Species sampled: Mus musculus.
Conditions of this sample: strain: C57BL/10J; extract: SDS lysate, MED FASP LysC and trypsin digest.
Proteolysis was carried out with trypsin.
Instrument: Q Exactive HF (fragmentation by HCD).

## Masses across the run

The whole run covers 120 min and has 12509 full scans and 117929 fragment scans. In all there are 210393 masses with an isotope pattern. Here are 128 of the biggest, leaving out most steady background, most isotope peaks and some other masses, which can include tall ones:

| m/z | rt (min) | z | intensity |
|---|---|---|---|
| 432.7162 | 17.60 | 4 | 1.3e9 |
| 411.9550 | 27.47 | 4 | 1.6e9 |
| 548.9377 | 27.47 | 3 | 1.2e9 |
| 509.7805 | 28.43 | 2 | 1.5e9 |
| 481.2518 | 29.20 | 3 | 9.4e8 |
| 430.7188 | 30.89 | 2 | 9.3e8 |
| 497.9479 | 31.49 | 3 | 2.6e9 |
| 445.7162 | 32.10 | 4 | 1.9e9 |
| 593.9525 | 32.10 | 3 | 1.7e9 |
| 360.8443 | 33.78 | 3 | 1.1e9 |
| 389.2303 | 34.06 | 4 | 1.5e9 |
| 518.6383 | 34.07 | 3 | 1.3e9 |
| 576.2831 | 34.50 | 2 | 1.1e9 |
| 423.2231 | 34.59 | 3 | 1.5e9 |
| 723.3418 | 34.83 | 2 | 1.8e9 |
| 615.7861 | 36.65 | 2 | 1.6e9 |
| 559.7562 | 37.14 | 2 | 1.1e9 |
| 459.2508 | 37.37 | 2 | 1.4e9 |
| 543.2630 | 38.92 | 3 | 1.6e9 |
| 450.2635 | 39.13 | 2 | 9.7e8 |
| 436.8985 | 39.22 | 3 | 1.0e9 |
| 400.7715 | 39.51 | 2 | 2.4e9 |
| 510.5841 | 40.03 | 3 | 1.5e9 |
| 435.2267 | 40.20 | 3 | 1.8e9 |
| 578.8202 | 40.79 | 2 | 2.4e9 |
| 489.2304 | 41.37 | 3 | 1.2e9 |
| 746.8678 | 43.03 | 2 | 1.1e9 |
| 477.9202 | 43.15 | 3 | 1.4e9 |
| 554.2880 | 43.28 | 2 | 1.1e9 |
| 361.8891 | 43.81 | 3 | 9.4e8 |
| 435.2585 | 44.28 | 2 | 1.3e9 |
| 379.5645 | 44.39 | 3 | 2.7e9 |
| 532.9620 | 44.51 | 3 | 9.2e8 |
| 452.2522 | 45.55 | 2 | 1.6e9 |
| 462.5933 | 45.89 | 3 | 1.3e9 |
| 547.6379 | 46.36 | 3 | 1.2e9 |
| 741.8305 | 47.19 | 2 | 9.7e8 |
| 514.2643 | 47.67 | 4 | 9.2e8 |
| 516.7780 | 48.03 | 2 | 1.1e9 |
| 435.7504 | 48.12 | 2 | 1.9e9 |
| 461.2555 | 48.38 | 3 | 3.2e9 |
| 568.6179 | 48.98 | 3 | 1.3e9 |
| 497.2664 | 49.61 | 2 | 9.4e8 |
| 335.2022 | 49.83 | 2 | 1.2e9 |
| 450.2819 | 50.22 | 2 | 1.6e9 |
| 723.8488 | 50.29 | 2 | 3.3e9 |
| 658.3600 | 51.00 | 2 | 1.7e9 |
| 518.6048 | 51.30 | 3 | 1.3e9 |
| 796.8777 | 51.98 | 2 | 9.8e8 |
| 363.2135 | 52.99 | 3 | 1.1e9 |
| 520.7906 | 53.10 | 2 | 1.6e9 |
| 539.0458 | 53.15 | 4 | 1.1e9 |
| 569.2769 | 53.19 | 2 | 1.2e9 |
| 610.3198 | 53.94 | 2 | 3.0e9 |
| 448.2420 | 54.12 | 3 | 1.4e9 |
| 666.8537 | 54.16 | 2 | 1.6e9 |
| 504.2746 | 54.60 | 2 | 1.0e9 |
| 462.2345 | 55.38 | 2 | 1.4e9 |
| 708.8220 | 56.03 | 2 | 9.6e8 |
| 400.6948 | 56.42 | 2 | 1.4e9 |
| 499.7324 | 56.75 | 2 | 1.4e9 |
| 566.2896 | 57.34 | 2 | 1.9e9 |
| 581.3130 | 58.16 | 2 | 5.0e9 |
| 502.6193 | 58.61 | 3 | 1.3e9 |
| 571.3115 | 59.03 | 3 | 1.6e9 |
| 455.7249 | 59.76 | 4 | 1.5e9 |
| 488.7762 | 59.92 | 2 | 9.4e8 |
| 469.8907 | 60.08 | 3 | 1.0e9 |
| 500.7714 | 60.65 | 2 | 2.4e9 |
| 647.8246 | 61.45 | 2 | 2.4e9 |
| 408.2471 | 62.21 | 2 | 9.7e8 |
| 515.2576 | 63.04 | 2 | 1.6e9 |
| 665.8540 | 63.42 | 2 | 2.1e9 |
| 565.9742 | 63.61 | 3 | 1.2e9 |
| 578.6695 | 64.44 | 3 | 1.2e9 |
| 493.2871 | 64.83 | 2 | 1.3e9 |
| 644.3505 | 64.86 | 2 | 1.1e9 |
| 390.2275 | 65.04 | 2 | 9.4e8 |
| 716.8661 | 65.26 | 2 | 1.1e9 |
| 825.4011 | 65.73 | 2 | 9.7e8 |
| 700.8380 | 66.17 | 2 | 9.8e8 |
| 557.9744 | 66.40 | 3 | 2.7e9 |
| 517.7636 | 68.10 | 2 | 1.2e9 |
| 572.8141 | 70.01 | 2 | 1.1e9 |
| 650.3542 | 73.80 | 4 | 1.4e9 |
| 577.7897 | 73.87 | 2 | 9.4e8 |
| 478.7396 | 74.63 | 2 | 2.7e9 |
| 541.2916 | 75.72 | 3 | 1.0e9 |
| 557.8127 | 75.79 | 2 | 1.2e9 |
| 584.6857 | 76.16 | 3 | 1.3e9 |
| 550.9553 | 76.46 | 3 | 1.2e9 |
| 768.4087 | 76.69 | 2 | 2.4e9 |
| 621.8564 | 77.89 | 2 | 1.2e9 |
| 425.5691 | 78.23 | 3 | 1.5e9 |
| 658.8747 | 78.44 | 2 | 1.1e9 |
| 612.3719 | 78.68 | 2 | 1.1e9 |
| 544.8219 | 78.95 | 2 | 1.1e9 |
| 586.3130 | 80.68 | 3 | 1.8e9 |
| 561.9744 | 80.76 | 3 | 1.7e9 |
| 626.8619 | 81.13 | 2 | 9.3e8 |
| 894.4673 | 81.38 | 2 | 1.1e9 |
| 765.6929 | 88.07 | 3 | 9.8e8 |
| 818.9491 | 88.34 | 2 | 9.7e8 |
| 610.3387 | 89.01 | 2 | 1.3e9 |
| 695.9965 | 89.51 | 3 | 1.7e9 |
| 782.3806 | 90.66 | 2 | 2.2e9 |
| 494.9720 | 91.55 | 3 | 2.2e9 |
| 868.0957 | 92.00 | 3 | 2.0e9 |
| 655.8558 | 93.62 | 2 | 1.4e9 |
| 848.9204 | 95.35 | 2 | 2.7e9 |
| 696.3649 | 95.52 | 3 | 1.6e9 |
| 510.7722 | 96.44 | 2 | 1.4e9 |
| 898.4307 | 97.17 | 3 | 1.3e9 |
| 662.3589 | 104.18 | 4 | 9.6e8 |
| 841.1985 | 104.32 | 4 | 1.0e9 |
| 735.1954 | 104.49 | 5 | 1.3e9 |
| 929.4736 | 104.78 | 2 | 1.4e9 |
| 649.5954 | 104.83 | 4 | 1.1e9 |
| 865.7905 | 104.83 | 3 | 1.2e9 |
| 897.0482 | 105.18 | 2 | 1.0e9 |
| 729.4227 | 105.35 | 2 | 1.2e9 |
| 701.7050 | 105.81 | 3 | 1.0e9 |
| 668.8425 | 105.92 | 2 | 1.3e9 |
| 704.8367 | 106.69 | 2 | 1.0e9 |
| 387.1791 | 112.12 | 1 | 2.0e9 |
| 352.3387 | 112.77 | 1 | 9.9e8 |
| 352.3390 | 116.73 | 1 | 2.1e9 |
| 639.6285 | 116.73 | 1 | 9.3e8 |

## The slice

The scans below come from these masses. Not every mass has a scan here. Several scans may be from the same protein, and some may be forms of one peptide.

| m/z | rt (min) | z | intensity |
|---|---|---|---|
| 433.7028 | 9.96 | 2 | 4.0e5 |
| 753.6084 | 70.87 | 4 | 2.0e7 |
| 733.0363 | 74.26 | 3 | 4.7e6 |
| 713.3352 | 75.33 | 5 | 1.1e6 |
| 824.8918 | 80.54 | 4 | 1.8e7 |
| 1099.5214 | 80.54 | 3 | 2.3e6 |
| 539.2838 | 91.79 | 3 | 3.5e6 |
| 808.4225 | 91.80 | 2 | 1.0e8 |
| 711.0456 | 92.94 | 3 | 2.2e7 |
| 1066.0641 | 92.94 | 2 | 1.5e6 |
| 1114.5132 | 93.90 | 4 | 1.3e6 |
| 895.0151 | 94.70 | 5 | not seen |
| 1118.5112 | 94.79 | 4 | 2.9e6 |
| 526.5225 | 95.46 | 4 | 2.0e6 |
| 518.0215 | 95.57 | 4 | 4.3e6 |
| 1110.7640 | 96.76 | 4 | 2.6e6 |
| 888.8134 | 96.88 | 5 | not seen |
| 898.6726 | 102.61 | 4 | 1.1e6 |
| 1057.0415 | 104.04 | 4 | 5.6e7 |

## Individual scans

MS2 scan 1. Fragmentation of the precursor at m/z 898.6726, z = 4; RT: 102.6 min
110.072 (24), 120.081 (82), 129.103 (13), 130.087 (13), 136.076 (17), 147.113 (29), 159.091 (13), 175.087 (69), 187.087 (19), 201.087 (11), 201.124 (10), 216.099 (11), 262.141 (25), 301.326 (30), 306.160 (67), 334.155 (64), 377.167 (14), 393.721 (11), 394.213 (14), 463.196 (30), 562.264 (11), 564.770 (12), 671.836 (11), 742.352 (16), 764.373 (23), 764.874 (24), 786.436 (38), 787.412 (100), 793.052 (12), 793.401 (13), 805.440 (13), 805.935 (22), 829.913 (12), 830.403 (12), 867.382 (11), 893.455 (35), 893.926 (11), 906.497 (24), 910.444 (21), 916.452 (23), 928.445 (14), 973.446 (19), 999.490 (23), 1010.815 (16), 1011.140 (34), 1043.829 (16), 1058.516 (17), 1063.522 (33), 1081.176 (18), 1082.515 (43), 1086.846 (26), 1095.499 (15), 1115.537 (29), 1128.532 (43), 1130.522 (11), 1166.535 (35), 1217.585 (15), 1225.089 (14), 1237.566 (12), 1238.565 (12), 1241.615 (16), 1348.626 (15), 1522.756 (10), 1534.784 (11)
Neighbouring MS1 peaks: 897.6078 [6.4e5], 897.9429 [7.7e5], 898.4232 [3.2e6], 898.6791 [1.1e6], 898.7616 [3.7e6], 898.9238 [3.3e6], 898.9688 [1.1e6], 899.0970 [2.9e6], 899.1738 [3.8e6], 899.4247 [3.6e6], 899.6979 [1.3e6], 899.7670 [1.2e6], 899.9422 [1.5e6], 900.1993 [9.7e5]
Putative peptide: FWEVISDEHGIDPTGSYHGDSDLQLERINVY [tentative, 60%]
Source protein: Tubulin beta-2A chain (Tubb2a, Q7TMM9) (or a close relative), if the peptide is right
Interpreted peaks: 906.497 [y7] | 829.913 [y14++] | 1082.515 [y19++] | 1225.089 [y22++] | 1010.815 [y27+++] | 1043.829 [y28+++] | 1086.846 [y29+++] | 334.155 [b2] | 463.196 [b3] | 562.264 [b4] | 306.160 [a2] | 110.072 [imm. H] | 120.081 [imm. F] | 136.076 [imm. Y] | 159.091 [imm. W]

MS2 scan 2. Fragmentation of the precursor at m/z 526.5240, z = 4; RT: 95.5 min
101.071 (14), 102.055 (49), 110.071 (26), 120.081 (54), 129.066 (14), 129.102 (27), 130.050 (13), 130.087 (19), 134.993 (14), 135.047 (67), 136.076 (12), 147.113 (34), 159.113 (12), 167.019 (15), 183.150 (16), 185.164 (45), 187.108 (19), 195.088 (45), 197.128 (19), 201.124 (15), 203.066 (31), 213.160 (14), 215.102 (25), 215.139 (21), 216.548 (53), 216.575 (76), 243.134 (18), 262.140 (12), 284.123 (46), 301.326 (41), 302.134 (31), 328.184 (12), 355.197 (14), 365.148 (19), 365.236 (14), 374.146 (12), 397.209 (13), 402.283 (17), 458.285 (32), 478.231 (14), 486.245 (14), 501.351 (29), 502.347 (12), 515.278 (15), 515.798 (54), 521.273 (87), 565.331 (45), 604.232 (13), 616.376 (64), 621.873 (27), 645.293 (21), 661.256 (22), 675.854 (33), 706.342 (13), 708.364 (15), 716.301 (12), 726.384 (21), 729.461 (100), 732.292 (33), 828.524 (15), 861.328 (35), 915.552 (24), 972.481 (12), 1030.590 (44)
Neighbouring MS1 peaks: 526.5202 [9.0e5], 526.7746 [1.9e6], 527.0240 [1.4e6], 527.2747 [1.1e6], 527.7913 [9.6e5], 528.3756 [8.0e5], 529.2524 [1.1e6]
Putative peptide: GH[Oxidation]YTEGAELVDSVLDVVRK [doubtful, 30%]
Source protein: Tubulin beta-2A chain (Tubb2a, Q7TMM9) (or a close relative), if the peptide is right
Interpreted peaks: 147.113 [y1] | 402.283 [y3] | 501.351 [y4] | 616.376 [y5] | 729.461 [y6] | 365.236 [y6++] | 828.524 [y7] | 915.552 [y8] | 458.285 [y8++] | 1030.590 [y9] | 515.798 [y9++] | 565.331 [y10++] | 621.873 [y11++] | 374.146 [b3] | 604.232 [b5] | 661.256 [b6] | 732.292 [b7] | 861.328 [b8] | 129.102 [y1-H2O] | 130.087 [y1-NH3] | 284.123 [int VDS-H2O] | 302.134 [int VDS] | 328.184 [int LVD] | 102.055 [imm. E] | 110.071 [imm. H] | 136.076 [imm. Y]

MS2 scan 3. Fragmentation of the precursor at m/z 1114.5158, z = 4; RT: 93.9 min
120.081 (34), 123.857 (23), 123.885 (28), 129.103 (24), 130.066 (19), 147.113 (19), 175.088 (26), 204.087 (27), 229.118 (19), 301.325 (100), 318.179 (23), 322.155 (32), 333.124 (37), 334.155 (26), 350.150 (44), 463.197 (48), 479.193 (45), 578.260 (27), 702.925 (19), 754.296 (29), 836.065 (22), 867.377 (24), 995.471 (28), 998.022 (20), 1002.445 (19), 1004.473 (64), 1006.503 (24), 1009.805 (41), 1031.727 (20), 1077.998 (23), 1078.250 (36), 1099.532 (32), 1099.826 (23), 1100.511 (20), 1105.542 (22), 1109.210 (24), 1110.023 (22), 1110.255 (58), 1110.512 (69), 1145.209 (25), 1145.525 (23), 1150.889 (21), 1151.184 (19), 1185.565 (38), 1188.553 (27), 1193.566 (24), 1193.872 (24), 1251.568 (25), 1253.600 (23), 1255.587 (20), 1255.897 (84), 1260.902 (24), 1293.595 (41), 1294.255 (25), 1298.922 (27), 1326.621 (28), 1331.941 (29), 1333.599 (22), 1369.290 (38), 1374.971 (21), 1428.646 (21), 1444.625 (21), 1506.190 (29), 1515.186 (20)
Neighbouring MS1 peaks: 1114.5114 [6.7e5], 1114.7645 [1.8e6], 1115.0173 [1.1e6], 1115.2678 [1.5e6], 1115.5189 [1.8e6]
Putative peptide: FW[Oxidation]EVISDEHGIDPTGSYHGDSDLQLERINVYYNEAAGNK [tentative, 40%]
Source protein: Tubulin beta-2A chain (Tubb2a, Q7TMM9), if the peptide is right
Interpreted peaks: 147.113 [y1] | 318.179 [y3] | 998.022 [y17++] | 1253.600 [y22++] | 836.065 [y22+++] | 1506.190 [y27++] | 1004.473 [y27+++] | 1099.532 [y30+++] | 1145.209 [y31+++] | 1255.587 [y34+++] | 1369.290 [y37+++] | 350.150 [b2] | 479.193 [b3] | 578.260 [b4] | 1444.625 [b12] | 1251.568 [b32+++] | 129.103 [y1-H2O] | 1110.512 [y10-H2O] | 1326.621 [y23-NH3++] | 322.155 [a2] | 1110.023 [precursor-H2O++++] | 1110.255 [precursor-NH3++++] | 120.081 [imm. F]

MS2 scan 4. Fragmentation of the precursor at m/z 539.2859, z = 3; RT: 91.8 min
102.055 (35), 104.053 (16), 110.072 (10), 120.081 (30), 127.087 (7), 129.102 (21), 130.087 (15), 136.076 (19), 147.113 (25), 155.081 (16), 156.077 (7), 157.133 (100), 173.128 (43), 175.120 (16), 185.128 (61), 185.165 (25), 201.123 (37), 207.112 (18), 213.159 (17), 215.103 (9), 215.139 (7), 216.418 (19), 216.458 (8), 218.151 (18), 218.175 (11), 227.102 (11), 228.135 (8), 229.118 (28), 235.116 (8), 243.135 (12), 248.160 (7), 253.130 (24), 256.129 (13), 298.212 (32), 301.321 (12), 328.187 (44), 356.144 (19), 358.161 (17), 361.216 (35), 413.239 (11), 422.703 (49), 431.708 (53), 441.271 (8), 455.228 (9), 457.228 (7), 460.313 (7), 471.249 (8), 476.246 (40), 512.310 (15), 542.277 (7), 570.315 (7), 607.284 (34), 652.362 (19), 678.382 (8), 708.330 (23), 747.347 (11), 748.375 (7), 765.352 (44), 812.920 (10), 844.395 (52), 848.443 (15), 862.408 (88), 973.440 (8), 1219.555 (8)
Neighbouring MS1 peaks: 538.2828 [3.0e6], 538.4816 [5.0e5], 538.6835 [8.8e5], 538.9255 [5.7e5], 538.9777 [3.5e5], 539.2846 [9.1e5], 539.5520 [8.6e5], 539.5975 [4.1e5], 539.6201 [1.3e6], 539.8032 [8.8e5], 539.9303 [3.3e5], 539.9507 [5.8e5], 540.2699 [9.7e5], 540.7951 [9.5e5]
Putative peptide: AILVDLEPGTMDSVR [confident, 99%]
Source protein: Tubulin beta-2A chain (Tubb2a, Q7TMM9) (or a close relative)
Interpreted peaks: 175.120 [y1] | 361.216 [y3] | 476.246 [y4] | 607.284 [y5] | 708.330 [y6] | 765.352 [y7] | 862.408 [y8] | 431.708 [y8++] | 1219.555 [y11] | 185.128 [b2] | 298.212 [b3] | 512.310 [b5] | 747.347 [y7-H2O] | 844.395 [y8-H2O] | 422.703 [y8-H2O++] | 973.440 [y9-H2O] | 157.133 [a2] | 127.087 [int PG-CO] | 155.081 [int PG] | 185.165 [int LV-CO] | 201.123 [int DL-CO] | 213.159 [int LV] | 215.103 [int VD] | 215.139 [int LE-CO] | 227.102 [int EP] | 229.118 [int DL] | 243.135 [int LE] | 256.129 [int PGT] | 328.187 [int LVD] | 358.161 [int DLE] | 441.271 [int ILVD] | 457.228 [int VDLE] | 102.055 [imm. E] | 104.053 [imm. M]

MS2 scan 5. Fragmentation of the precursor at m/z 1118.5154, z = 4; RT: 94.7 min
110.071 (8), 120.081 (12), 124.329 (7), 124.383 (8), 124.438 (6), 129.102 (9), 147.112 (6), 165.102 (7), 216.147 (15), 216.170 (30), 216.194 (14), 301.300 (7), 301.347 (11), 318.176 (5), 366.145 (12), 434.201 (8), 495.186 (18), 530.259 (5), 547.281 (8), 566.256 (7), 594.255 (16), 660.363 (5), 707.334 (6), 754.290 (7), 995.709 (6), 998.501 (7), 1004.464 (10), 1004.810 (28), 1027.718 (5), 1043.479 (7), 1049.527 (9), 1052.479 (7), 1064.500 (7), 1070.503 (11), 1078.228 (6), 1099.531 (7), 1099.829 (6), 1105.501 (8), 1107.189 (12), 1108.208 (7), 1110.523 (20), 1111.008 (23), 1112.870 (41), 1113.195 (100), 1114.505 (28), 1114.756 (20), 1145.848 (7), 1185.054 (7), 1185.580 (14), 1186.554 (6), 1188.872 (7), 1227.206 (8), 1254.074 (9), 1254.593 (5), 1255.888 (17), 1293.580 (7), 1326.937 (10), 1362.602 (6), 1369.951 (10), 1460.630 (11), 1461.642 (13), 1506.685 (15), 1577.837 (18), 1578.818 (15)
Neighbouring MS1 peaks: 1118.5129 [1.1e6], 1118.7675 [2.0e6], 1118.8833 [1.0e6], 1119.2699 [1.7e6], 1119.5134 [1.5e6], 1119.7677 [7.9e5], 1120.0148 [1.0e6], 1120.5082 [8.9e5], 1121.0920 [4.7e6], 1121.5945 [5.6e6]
Putative peptide: FW[Dioxidation]EVISDEHGIDPTGSYHGDSDLQLERINVYYNEAAGNK [tentative, 40%]
Source protein: Tubulin beta-2A chain (Tubb2a, Q7TMM9), if the peptide is right
Interpreted peaks: 147.112 [y1] | 318.176 [y3] | 1185.054 [y21++] | 1004.464 [y27+++] | 1099.531 [y30+++] | 366.145 [b2] | 495.186 [b3] | 594.255 [b4] | 707.334 [b5] | 1460.630 [b12] | 129.102 [y1-H2O] | 1110.523 [y10-H2O] | 566.256 [a4] | 110.071 [imm. H] | 120.081 [imm. F] | 1461.642 [b12 iso1]

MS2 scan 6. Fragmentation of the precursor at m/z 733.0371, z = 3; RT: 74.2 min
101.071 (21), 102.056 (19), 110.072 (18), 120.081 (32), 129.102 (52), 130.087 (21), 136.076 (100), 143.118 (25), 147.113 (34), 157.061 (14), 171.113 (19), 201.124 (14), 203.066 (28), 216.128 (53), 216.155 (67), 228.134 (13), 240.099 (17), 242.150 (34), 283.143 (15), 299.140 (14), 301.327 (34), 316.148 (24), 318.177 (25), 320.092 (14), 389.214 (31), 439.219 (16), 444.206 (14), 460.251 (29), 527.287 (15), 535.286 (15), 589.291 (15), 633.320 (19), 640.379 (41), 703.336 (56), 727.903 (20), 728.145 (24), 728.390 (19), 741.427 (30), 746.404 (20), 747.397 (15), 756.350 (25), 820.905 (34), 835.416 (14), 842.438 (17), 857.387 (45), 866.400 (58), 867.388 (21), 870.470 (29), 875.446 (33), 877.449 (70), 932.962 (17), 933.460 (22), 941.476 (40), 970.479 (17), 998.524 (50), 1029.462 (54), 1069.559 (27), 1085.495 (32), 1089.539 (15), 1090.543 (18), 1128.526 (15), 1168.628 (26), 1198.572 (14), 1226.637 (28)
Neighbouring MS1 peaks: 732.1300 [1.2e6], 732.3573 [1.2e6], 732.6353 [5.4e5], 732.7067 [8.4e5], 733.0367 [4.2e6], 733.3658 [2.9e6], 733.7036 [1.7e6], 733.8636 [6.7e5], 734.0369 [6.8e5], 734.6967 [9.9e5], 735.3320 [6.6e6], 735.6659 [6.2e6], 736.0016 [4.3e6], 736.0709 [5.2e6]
Putative peptide: SDLQLERINVYYNEAAGNK [confident, 99%]
Source protein: Tubulin beta-2A chain (Tubb2a, Q7TMM9)
Interpreted peaks: 147.113 [y1] | 318.177 [y3] | 389.214 [y4] | 460.251 [y5] | 589.291 [y6] | 703.336 [y7] | 866.400 [y8] | 1029.462 [y9] | 1128.526 [y10] | 820.905 [y14++] | 877.449 [y15++] | 941.476 [y16++] | 203.066 [b2] | 316.148 [b3] | 444.206 [b4] | 842.438 [b7] | 1069.559 [b9] | 535.286 [b9++] | 1168.628 [b10] | 129.102 [y1-H2O] | 130.087 [y1-NH3] | 932.962 [y16-NH3++] | 228.134 [int IN] | 242.150 [int LQ] | 101.071 [imm. Q] | 102.056 [imm. E] | 136.076 [imm. Y] | 933.460 [y16-NH3++ iso1]

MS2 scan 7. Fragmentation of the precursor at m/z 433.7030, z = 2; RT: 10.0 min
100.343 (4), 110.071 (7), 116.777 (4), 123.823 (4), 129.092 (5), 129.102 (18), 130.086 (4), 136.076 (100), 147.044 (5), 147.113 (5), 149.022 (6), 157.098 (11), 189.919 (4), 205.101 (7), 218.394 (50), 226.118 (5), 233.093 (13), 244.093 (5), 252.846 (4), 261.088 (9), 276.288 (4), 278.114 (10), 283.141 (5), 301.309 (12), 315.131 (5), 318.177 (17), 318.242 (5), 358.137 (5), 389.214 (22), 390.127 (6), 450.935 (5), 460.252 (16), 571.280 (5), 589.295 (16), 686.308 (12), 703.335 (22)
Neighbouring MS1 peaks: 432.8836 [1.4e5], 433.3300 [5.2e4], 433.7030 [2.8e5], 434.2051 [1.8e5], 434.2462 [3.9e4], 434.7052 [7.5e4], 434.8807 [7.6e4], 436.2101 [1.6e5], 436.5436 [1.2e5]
Compared with scan 6, this peptide measures about 1330.70 Da lighter. The peaks in common include scan 6's y1, y3, y4, y5, y6 and y7.
Putative peptide: YNEAAGNK [confident, 99%]
Source protein: Tubulin beta-2A chain (Tubb2a, Q7TMM9)
Interpreted peaks: 147.113 [y1] | 318.177 [y3] | 389.214 [y4] | 460.252 [y5] | 589.295 [y6] | 703.335 [y7] | 278.114 [b2] | 129.102 [y1-H2O] | 130.086 [y1-NH3] | 571.280 [y6-H2O] | 686.308 [y7-NH3] | 261.088 [b2-NH3] | 390.127 [b3-NH3] | 244.093 [int NE] | 315.131 [int NEA] | 136.076 [imm. Y]

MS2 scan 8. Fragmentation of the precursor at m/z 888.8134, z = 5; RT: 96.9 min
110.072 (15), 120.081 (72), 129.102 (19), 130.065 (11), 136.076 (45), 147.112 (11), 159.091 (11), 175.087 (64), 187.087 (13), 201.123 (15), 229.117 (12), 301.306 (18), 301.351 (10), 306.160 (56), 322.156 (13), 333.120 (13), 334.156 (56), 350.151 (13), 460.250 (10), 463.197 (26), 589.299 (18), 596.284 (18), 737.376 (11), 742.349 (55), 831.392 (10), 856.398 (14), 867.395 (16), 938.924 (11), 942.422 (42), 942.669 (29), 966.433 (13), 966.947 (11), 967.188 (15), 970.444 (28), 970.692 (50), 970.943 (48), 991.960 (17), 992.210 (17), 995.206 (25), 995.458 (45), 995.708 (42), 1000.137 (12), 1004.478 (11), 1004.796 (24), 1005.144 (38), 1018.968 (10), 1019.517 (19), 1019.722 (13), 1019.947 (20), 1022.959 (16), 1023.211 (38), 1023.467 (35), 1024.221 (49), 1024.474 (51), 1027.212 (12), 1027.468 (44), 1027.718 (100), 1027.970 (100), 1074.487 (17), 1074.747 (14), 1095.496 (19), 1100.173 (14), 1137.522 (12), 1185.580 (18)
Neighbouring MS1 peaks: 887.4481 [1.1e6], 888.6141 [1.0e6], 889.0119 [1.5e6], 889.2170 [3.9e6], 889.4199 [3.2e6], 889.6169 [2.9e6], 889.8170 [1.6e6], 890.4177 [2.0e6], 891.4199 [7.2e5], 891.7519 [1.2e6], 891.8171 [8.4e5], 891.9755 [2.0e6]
Putative peptide: FWEVISDEHGIDPTGSYHGDSDLQLERINVYYN[Deamidated]EAAGNK [tentative, 45%]; or FWEVISDEHGIDPTGSYHGDSDLQLERIN[Deamidated]VYYNEAAGNK [doubtful, 10%]
Same sequence; the site is what is uncertain.
Source protein: Tubulin beta-2A chain (Tubb2a, Q7TMM9), if the peptide is right
Interpreted peaks under the best match: 147.112 [y1] | 460.250 [y5] | 589.299 [y6] | 867.395 [y8] | 1185.580 [y21++] | 1004.796 [y27+++] | 334.156 [b2] | 463.197 [b3] | 1137.522 [b30+++] | 129.102 [y1-H2O] | 306.160 [a2] | 110.072 [imm. H] | 120.081 [imm. F] | 136.076 [imm. Y] | 159.091 [imm. W]

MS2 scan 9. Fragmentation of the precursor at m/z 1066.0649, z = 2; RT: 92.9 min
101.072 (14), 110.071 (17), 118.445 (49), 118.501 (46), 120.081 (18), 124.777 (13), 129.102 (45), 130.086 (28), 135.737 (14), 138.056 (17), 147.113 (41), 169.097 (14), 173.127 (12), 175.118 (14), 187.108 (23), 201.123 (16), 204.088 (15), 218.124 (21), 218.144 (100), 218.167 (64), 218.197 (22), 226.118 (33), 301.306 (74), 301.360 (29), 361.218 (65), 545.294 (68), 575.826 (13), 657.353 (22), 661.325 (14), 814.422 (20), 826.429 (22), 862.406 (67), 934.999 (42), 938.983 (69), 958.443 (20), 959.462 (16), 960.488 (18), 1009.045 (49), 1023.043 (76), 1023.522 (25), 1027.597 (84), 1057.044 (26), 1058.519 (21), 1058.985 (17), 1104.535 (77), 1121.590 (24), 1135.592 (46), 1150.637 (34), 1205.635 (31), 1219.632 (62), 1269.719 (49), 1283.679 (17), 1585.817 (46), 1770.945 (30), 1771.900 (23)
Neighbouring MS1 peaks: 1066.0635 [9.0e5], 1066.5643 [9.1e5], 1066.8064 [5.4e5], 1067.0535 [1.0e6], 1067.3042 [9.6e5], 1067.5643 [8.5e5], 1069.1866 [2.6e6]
Against scan 4, this peptide measures about 515.28 Da heavier. Shared peaks include that scan's y1, y3 and y8. Shifted by that mass: that scan's b5 to 1027.597 (b9 here).
Putative peptide: YVPRAILVDLEPGTMDSVR [fairly confident, 90%]
Source protein: Tubulin beta-2A chain (Tubb2a, Q7TMM9) (or a close relative)
Interpreted peaks: 175.118 [y1] | 361.218 [y3] | 862.406 [y8] | 1104.535 [y10] | 934.999 [y17++] | 1027.597 [b9] | 1269.719 [b11] | 1057.044 [precursor-H2O++]

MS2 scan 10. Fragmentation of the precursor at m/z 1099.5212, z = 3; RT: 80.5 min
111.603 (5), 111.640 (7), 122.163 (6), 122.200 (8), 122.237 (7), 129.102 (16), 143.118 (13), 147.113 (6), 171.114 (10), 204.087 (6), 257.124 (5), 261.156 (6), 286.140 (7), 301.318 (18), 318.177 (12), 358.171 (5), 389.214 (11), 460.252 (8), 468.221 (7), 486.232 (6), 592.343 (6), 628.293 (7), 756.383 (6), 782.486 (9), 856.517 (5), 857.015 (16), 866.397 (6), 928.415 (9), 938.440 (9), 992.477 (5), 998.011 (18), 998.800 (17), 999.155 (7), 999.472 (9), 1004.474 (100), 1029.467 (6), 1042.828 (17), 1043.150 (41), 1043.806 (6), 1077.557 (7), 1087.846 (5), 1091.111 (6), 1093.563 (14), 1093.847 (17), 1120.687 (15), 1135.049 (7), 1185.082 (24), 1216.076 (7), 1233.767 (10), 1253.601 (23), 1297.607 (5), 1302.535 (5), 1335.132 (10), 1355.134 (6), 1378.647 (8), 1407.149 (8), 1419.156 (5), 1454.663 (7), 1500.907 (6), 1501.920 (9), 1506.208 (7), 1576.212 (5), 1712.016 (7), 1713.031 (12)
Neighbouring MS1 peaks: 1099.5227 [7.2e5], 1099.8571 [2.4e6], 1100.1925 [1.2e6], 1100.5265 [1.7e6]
Against scan 6, the neutral mass is about 1099.45 Da heavier. The peaks in common include scan 6's y1, y3, y4, y5, y8 and y9. Shifted by that mass: that scan's b2 to 1302.535 (b13 here).
Putative peptide: GIDPTGSYHGDSDLQLERINVYYNEAAGNK [confident, 99%]
Source protein: Tubulin beta-2A chain (Tubb2a, Q7TMM9)
Interpreted peaks: 147.113 [y1] | 261.156 [y2] | 318.177 [y3] | 389.214 [y4] | 460.252 [y5] | 866.397 [y8] | 1029.467 [y9] | 756.383 [y13++] | 998.011 [y17++] | 1185.082 [y21++] | 1253.601 [y22++] | 1335.132 [y23++] | 1378.647 [y24++] | 1407.149 [y25++] | 1506.208 [y27++] | 1004.474 [y27+++] | 171.114 [b2] | 286.140 [b3] | 628.293 [b7] | 928.415 [b9] | 1302.535 [b13] | 1216.076 [b22++] | 1297.607 [b23++] | 1419.156 [b25++] | 1454.663 [b26++] | 129.102 [y1-H2O] | 143.118 [a2] | 1093.847 [precursor-NH3+++]

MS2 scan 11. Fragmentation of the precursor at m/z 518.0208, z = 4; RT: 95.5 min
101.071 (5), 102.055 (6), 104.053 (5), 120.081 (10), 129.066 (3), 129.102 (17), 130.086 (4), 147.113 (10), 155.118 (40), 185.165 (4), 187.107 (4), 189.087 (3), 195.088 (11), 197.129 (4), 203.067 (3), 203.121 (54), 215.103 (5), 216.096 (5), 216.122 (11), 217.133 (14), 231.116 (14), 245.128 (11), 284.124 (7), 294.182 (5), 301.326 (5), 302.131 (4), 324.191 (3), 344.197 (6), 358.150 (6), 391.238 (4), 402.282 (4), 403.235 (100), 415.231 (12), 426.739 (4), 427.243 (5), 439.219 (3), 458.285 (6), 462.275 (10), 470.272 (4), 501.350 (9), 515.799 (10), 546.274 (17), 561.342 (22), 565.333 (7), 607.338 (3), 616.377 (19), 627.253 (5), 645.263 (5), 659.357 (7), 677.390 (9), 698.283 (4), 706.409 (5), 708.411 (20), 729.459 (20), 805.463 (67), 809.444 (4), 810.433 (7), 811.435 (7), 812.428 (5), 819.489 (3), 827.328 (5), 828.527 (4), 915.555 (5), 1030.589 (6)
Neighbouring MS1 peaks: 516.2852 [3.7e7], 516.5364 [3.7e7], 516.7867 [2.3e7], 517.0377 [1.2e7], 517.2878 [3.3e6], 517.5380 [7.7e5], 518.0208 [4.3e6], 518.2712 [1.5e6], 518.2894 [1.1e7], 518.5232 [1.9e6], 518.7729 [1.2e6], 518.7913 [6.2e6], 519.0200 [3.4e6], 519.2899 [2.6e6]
Putative peptide: GHYTEGAE[Dehydrated]LVDSVLDVVRK [leaning, 80%]
Source protein: Tubulin beta-2A chain (Tubb2a, Q7TMM9) (or a close relative), if the peptide is right
Interpreted peaks: 147.113 [y1] | 402.282 [y3] | 501.350 [y4] | 616.377 [y5] | 729.459 [y6] | 828.527 [y7] | 915.555 [y8] | 458.285 [y8++] | 1030.589 [y9] | 515.799 [y9++] | 344.197 [y9+++] | 565.333 [y10++] | 677.390 [y12++] | 195.088 [b2] | 358.150 [b3] | 645.263 [b6] | 827.328 [b8] | 129.102 [y1-H2O] | 130.086 [y1-NH3] | 627.253 [b6-H2O] | 698.283 [b7-H2O] | 324.191 [int E[Dehydrated]LV] | 439.219 [int E[Dehydrated]LVD] | 470.272 [int DVVR] | 102.055 [imm. E]

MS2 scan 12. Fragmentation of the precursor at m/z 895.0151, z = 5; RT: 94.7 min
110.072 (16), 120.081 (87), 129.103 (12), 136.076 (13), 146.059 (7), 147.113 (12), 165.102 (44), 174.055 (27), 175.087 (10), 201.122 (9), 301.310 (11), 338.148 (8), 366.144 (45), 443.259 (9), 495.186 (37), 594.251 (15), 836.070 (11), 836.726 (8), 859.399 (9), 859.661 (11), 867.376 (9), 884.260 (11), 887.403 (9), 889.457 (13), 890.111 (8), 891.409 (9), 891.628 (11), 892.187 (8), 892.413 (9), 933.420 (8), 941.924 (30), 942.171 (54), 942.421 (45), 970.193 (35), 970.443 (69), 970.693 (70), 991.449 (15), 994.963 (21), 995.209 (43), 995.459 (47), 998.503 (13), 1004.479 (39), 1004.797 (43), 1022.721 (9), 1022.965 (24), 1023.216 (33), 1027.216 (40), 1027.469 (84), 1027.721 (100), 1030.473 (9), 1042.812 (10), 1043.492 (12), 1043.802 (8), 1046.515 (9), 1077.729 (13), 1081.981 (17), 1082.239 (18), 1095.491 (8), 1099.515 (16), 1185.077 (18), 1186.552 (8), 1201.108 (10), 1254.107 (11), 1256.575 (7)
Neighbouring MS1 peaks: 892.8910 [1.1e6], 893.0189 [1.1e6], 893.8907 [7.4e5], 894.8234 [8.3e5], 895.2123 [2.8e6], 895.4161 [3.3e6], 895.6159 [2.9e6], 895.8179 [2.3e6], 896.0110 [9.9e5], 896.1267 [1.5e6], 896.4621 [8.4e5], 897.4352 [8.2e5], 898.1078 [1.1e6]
Putative peptide: FW[Dioxidation]EVISDEHGIDPTGSYHGDSDLQLERINVYYNEAAGNK [tentative, 40%]
Source protein: Tubulin beta-2A chain (Tubb2a, Q7TMM9), if the peptide is right
Interpreted peaks: 147.113 [y1] | 1185.077 [y21++] | 836.070 [y22+++] | 1004.479 [y27+++] | 1042.812 [y28+++] | 1099.515 [y30+++] | 366.144 [b2] | 495.186 [b3] | 594.251 [b4] | 129.103 [y1-H2O] | 1046.515 [y18-H2O++] | 338.148 [a2] | 891.409 [precursor-H2O^5] | 110.072 [imm. H] | 120.081 [imm. F] | 136.076 [imm. Y]

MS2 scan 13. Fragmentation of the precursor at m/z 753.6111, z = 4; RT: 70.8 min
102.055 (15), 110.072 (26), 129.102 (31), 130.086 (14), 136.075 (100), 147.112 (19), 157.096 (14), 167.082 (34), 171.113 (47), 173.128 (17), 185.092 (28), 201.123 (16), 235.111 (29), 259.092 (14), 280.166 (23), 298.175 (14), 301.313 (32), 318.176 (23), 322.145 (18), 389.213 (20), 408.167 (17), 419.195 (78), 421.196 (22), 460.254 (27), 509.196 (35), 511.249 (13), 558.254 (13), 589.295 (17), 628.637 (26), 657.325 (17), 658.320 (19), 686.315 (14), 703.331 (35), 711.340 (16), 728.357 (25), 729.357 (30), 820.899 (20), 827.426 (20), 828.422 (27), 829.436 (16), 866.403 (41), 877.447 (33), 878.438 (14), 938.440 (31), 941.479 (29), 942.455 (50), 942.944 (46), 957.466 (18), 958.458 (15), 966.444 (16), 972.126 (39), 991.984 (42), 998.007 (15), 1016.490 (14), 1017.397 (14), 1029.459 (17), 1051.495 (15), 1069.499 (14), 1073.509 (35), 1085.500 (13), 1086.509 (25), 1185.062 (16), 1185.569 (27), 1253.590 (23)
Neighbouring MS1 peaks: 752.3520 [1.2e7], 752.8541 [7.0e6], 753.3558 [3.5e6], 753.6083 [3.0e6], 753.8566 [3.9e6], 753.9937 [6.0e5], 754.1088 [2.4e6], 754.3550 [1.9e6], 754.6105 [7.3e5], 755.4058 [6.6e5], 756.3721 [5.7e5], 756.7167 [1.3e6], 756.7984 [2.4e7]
Relative to scan 10, the neutral mass is about 285.13 Da lighter. The peaks in common include that scan's y3, y4, y5, y8, y9, y17++, y21++ and y22++. Moved by the same mass, divided by the ion's charge: scan 10's b13 to 1017.397 (b10 here), b22++ to 1073.509 (b19++ here).
Putative peptide: PTGSYHGDSDLQLERINVYYNEAAGNK [confident, 99%]
Source protein: Tubulin beta-2A chain (Tubb2a, Q7TMM9)
Interpreted peaks: 147.112 [y1] | 318.176 [y3] | 389.213 [y4] | 460.254 [y5] | 589.295 [y6] | 703.331 [y7] | 866.403 [y8] | 1029.459 [y9] | 820.899 [y14++] | 877.447 [y15++] | 941.479 [y16++] | 998.007 [y17++] | 1185.062 [y21++] | 1253.590 [y22++] | 938.440 [y25+++] | 972.126 [y26+++] | 322.145 [b6++] | 408.167 [b8++] | 1017.397 [b10] | 509.196 [b10++] | 686.315 [b13++] | 942.455 [b17++] | 628.637 [b17+++] | 991.984 [b18++] | 1073.509 [b19++] | 129.102 [y1-H2O] | 130.086 [y1-NH3] | 171.113 [a2] | 102.055 [imm. E] | 110.072 [imm. H] | 136.075 [imm. Y] | 1185.569 [y21++ iso1]

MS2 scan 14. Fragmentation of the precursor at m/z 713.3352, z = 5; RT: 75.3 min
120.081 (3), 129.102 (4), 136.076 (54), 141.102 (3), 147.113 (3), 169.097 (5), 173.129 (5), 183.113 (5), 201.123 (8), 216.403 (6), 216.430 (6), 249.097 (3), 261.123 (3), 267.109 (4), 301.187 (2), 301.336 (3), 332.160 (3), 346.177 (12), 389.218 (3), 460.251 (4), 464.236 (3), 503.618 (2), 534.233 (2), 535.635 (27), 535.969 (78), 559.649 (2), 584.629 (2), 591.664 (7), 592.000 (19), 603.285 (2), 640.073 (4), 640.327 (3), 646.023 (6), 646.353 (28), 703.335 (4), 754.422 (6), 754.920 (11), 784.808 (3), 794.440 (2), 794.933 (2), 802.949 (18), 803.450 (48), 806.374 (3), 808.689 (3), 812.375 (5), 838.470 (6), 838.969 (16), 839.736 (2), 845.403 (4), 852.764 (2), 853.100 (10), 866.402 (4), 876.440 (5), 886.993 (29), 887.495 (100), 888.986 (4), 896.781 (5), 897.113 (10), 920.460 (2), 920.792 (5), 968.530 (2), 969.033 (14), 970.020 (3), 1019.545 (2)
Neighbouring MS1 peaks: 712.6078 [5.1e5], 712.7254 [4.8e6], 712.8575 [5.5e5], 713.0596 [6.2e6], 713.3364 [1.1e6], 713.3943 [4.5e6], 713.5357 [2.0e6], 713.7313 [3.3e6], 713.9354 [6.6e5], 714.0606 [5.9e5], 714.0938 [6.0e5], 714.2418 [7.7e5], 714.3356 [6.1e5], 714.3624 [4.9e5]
Relative to scan 10, the neutral mass is about 266.10 Da heavier. Recurring here: that scan's y1, y4, y5 and y8.
Putative peptide: EHGIDPTGSYHGDSDLQLERINVYYNEAAGNK [fairly confident, 90%]
Source protein: Tubulin beta-2A chain (Tubb2a, Q7TMM9)
Interpreted peaks: 147.113 [y1] | 389.218 [y4] | 460.251 [y5] | 703.335 [y7] | 866.402 [y8] | 267.109 [b2] | 784.808 [b15++] | 812.375 [b22+++] | 845.403 [b23+++] | 129.102 [y1-H2O] | 249.097 [b2-H2O] | 534.233 [b5-H2O] | 136.076 [imm. Y]

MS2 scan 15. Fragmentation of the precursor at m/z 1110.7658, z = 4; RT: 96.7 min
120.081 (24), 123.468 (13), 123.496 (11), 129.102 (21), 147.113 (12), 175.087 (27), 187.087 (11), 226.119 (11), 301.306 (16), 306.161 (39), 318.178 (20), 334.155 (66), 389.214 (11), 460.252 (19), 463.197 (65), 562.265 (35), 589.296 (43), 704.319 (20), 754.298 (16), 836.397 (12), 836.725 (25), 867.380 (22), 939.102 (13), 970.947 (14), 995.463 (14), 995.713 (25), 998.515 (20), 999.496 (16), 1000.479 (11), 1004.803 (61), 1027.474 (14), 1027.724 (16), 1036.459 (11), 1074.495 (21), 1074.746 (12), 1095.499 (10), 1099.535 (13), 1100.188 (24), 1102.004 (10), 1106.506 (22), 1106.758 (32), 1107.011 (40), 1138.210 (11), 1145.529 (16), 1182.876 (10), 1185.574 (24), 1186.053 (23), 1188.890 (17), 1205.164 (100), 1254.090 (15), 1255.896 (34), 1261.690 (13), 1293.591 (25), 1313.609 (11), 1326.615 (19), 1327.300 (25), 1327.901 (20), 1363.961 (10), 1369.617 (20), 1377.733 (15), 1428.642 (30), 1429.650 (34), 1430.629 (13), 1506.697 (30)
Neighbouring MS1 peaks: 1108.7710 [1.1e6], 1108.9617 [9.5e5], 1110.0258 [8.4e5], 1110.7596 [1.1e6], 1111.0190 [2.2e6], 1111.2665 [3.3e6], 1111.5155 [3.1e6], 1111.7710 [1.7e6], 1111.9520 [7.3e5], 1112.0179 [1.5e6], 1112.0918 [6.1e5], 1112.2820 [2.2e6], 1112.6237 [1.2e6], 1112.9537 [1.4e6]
Relative to scan 14, this peptide measures about 877.39 Da heavier. Shared peaks include scan 14's y1, y4 and y5.
Putative peptide: FWEVISDEHGIDPTGSYHGDSDLQLERINVYYN[Deamidated]EAAGNK [fairly confident, 90%]
Source protein: Tubulin beta-2A chain (Tubb2a, Q7TMM9)
Interpreted peaks: 147.113 [y1] | 318.178 [y3] | 389.214 [y4] | 460.252 [y5] | 589.296 [y6] | 704.319 [y7] | 867.380 [y8] | 998.515 [y17++] | 1099.535 [y19++] | 1185.574 [y21++] | 1254.090 [y22++] | 836.397 [y22+++] | 1506.697 [y27++] | 1004.803 [y27+++] | 1145.529 [y31+++] | 1255.896 [y34+++] | 1293.591 [y35+++] | 1326.615 [y36+++] | 1369.617 [y37+++] | 1027.474 [y37++++] | 334.155 [b2] | 463.197 [b3] | 562.265 [b4] | 1313.609 [b11] | 1428.642 [b12] | 129.102 [y1-H2O] | 306.161 [a2] | 1106.506 [precursor-NH3++++] | 120.081 [imm. F] | 836.725 [y22+++ iso1] | 1027.724 [y37++++ iso1] | 1106.758 [precursor-NH3++++ iso1] | 1107.011 [precursor-NH3++++ iso2] | 1429.650 [b12 iso1]

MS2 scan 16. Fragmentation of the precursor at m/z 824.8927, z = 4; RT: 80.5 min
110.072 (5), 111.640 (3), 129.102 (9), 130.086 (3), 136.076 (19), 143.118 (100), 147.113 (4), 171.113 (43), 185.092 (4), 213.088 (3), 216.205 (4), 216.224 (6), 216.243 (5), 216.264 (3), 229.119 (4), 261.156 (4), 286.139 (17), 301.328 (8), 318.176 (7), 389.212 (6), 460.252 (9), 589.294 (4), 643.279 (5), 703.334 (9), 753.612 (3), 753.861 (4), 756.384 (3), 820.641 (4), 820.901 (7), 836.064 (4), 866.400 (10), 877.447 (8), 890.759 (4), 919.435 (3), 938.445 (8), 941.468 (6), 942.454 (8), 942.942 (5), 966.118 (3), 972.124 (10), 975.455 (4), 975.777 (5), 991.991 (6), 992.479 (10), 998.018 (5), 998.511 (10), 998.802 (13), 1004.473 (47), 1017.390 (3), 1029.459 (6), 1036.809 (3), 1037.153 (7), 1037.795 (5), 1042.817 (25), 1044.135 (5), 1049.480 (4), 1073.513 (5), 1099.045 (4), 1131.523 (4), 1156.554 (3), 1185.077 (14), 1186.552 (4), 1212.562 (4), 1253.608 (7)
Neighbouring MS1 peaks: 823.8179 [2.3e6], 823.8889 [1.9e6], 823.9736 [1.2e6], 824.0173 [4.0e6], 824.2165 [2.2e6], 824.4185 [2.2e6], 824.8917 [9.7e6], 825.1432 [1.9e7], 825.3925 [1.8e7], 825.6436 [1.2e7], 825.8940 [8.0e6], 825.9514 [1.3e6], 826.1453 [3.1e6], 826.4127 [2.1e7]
Same neutral mass as scan 10, in a different charge state and at about the same time. Shared peaks include that scan's y5, y8, y9, y13++, y17++, y21++, y22++ and y27+++.
Putative peptide: GIDPTGSYHGDSDLQLERINVYYNEAAGNK [confident, 99%]
Source protein: Tubulin beta-2A chain (Tubb2a, Q7TMM9)
Interpreted peaks: 147.113 [y1] | 261.156 [y2] | 318.176 [y3] | 389.212 [y4] | 460.252 [y5] | 589.294 [y6] | 703.334 [y7] | 866.400 [y8] | 1029.459 [y9] | 756.384 [y13++] | 820.901 [y14++] | 877.447 [y15++] | 941.468 [y16++] | 998.018 [y17++] | 1099.045 [y19++] | 1156.554 [y20++] | 1185.077 [y21++] | 1253.608 [y22++] | 836.064 [y22+++] | 919.435 [y24+++] | 938.445 [y25+++] | 972.124 [y26+++] | 1004.473 [y27+++] | 753.612 [y27++++] | 1042.817 [y28+++] | 171.113 [b2] | 286.139 [b3] | 129.102 [y1-H2O] | 130.086 [y1-NH3] | 143.118 [a2] | 820.641 [precursor-NH3++++] | 185.092 [int DP-CO] | 213.088 [int DP] | 229.119 [int ID] | 643.279 [int PTGSYH] | 110.072 [imm. H] | 136.076 [imm. Y] | 753.861 [y27++++ iso1] | 998.511 [y17++ iso1]

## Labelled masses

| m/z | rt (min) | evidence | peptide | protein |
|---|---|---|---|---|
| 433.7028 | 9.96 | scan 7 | YNEAAGNK | Tubb2a |
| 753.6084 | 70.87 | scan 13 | PTGSYHGDSDLQLERINVYYNEAAGNK | Tubb2a |
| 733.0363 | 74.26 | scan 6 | SDLQLERINVYYNEAAGNK | Tubb2a |
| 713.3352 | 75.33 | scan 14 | EHGIDPTGSYHGDSDLQLERINVYYNEAAGNK | Tubb2a |
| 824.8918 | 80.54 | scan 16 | GIDPTGSYHGDSDLQLERINVYYNEAAGNK | Tubb2a |
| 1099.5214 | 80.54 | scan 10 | GIDPTGSYHGDSDLQLERINVYYNEAAGNK | Tubb2a |
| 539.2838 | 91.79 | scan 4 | AILVDLEPGTMDSVR | Tubb2a (or a close relative) |
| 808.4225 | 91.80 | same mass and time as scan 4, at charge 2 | AILVDLEPGTMDSVR | Tubb2a (or a close relative) |
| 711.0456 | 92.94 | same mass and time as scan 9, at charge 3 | YVPRAILVDLEPGTMDSVR | Tubb2a (or a close relative) |
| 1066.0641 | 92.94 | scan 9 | YVPRAILVDLEPGTMDSVR | Tubb2a (or a close relative) |
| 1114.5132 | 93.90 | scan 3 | FW[Oxidation]EVISDEHGIDPTGSYHGDSDLQLERINVYYNEAAGNK (only a guess) | Tubb2a, if the peptide is right |
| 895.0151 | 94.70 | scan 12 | FW[Dioxidation]EVISDEHGIDPTGSYHGDSDLQLERINVYYNEAAGNK (only a guess) | Tubb2a, if the peptide is right |
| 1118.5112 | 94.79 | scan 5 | FW[Dioxidation]EVISDEHGIDPTGSYHGDSDLQLERINVYYNEAAGNK (only a guess) | Tubb2a, if the peptide is right |
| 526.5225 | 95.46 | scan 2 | GH[Oxidation]YTEGAELVDSVLDVVRK (only a guess) | Tubb2a (or a close relative), if the peptide is right |
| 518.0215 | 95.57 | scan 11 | GHYTEGAE[Dehydrated]LVDSVLDVVRK (uncertain) | Tubb2a (or a close relative), if the peptide is right |
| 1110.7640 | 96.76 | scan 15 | FWEVISDEHGIDPTGSYHGDSDLQLERINVYYN[Deamidated]EAAGNK | Tubb2a |
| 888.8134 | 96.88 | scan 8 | FWEVISDEHGIDPTGSYHGDSDLQLERINVYYN[Deamidated]EAAGNK (only a guess) | Tubb2a, if the peptide is right |
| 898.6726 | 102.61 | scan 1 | FWEVISDEHGIDPTGSYHGDSDLQLERINVY (uncertain) | Tubb2a (or a close relative), if the peptide is right |
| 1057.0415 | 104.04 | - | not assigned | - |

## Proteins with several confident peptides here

- Scans 4, 6, 7, 9, 10, 13, 14, 15 and 16: 8 peptides of Tubulin beta-2A chain (Tubb2a, Q7TMM9). These scans cover residues 20-77 of its 445 residues. 2 of the peptides could also come from a close relative. Scans 1, 2, 3, 5, 8, 11 and 12 may belong here too.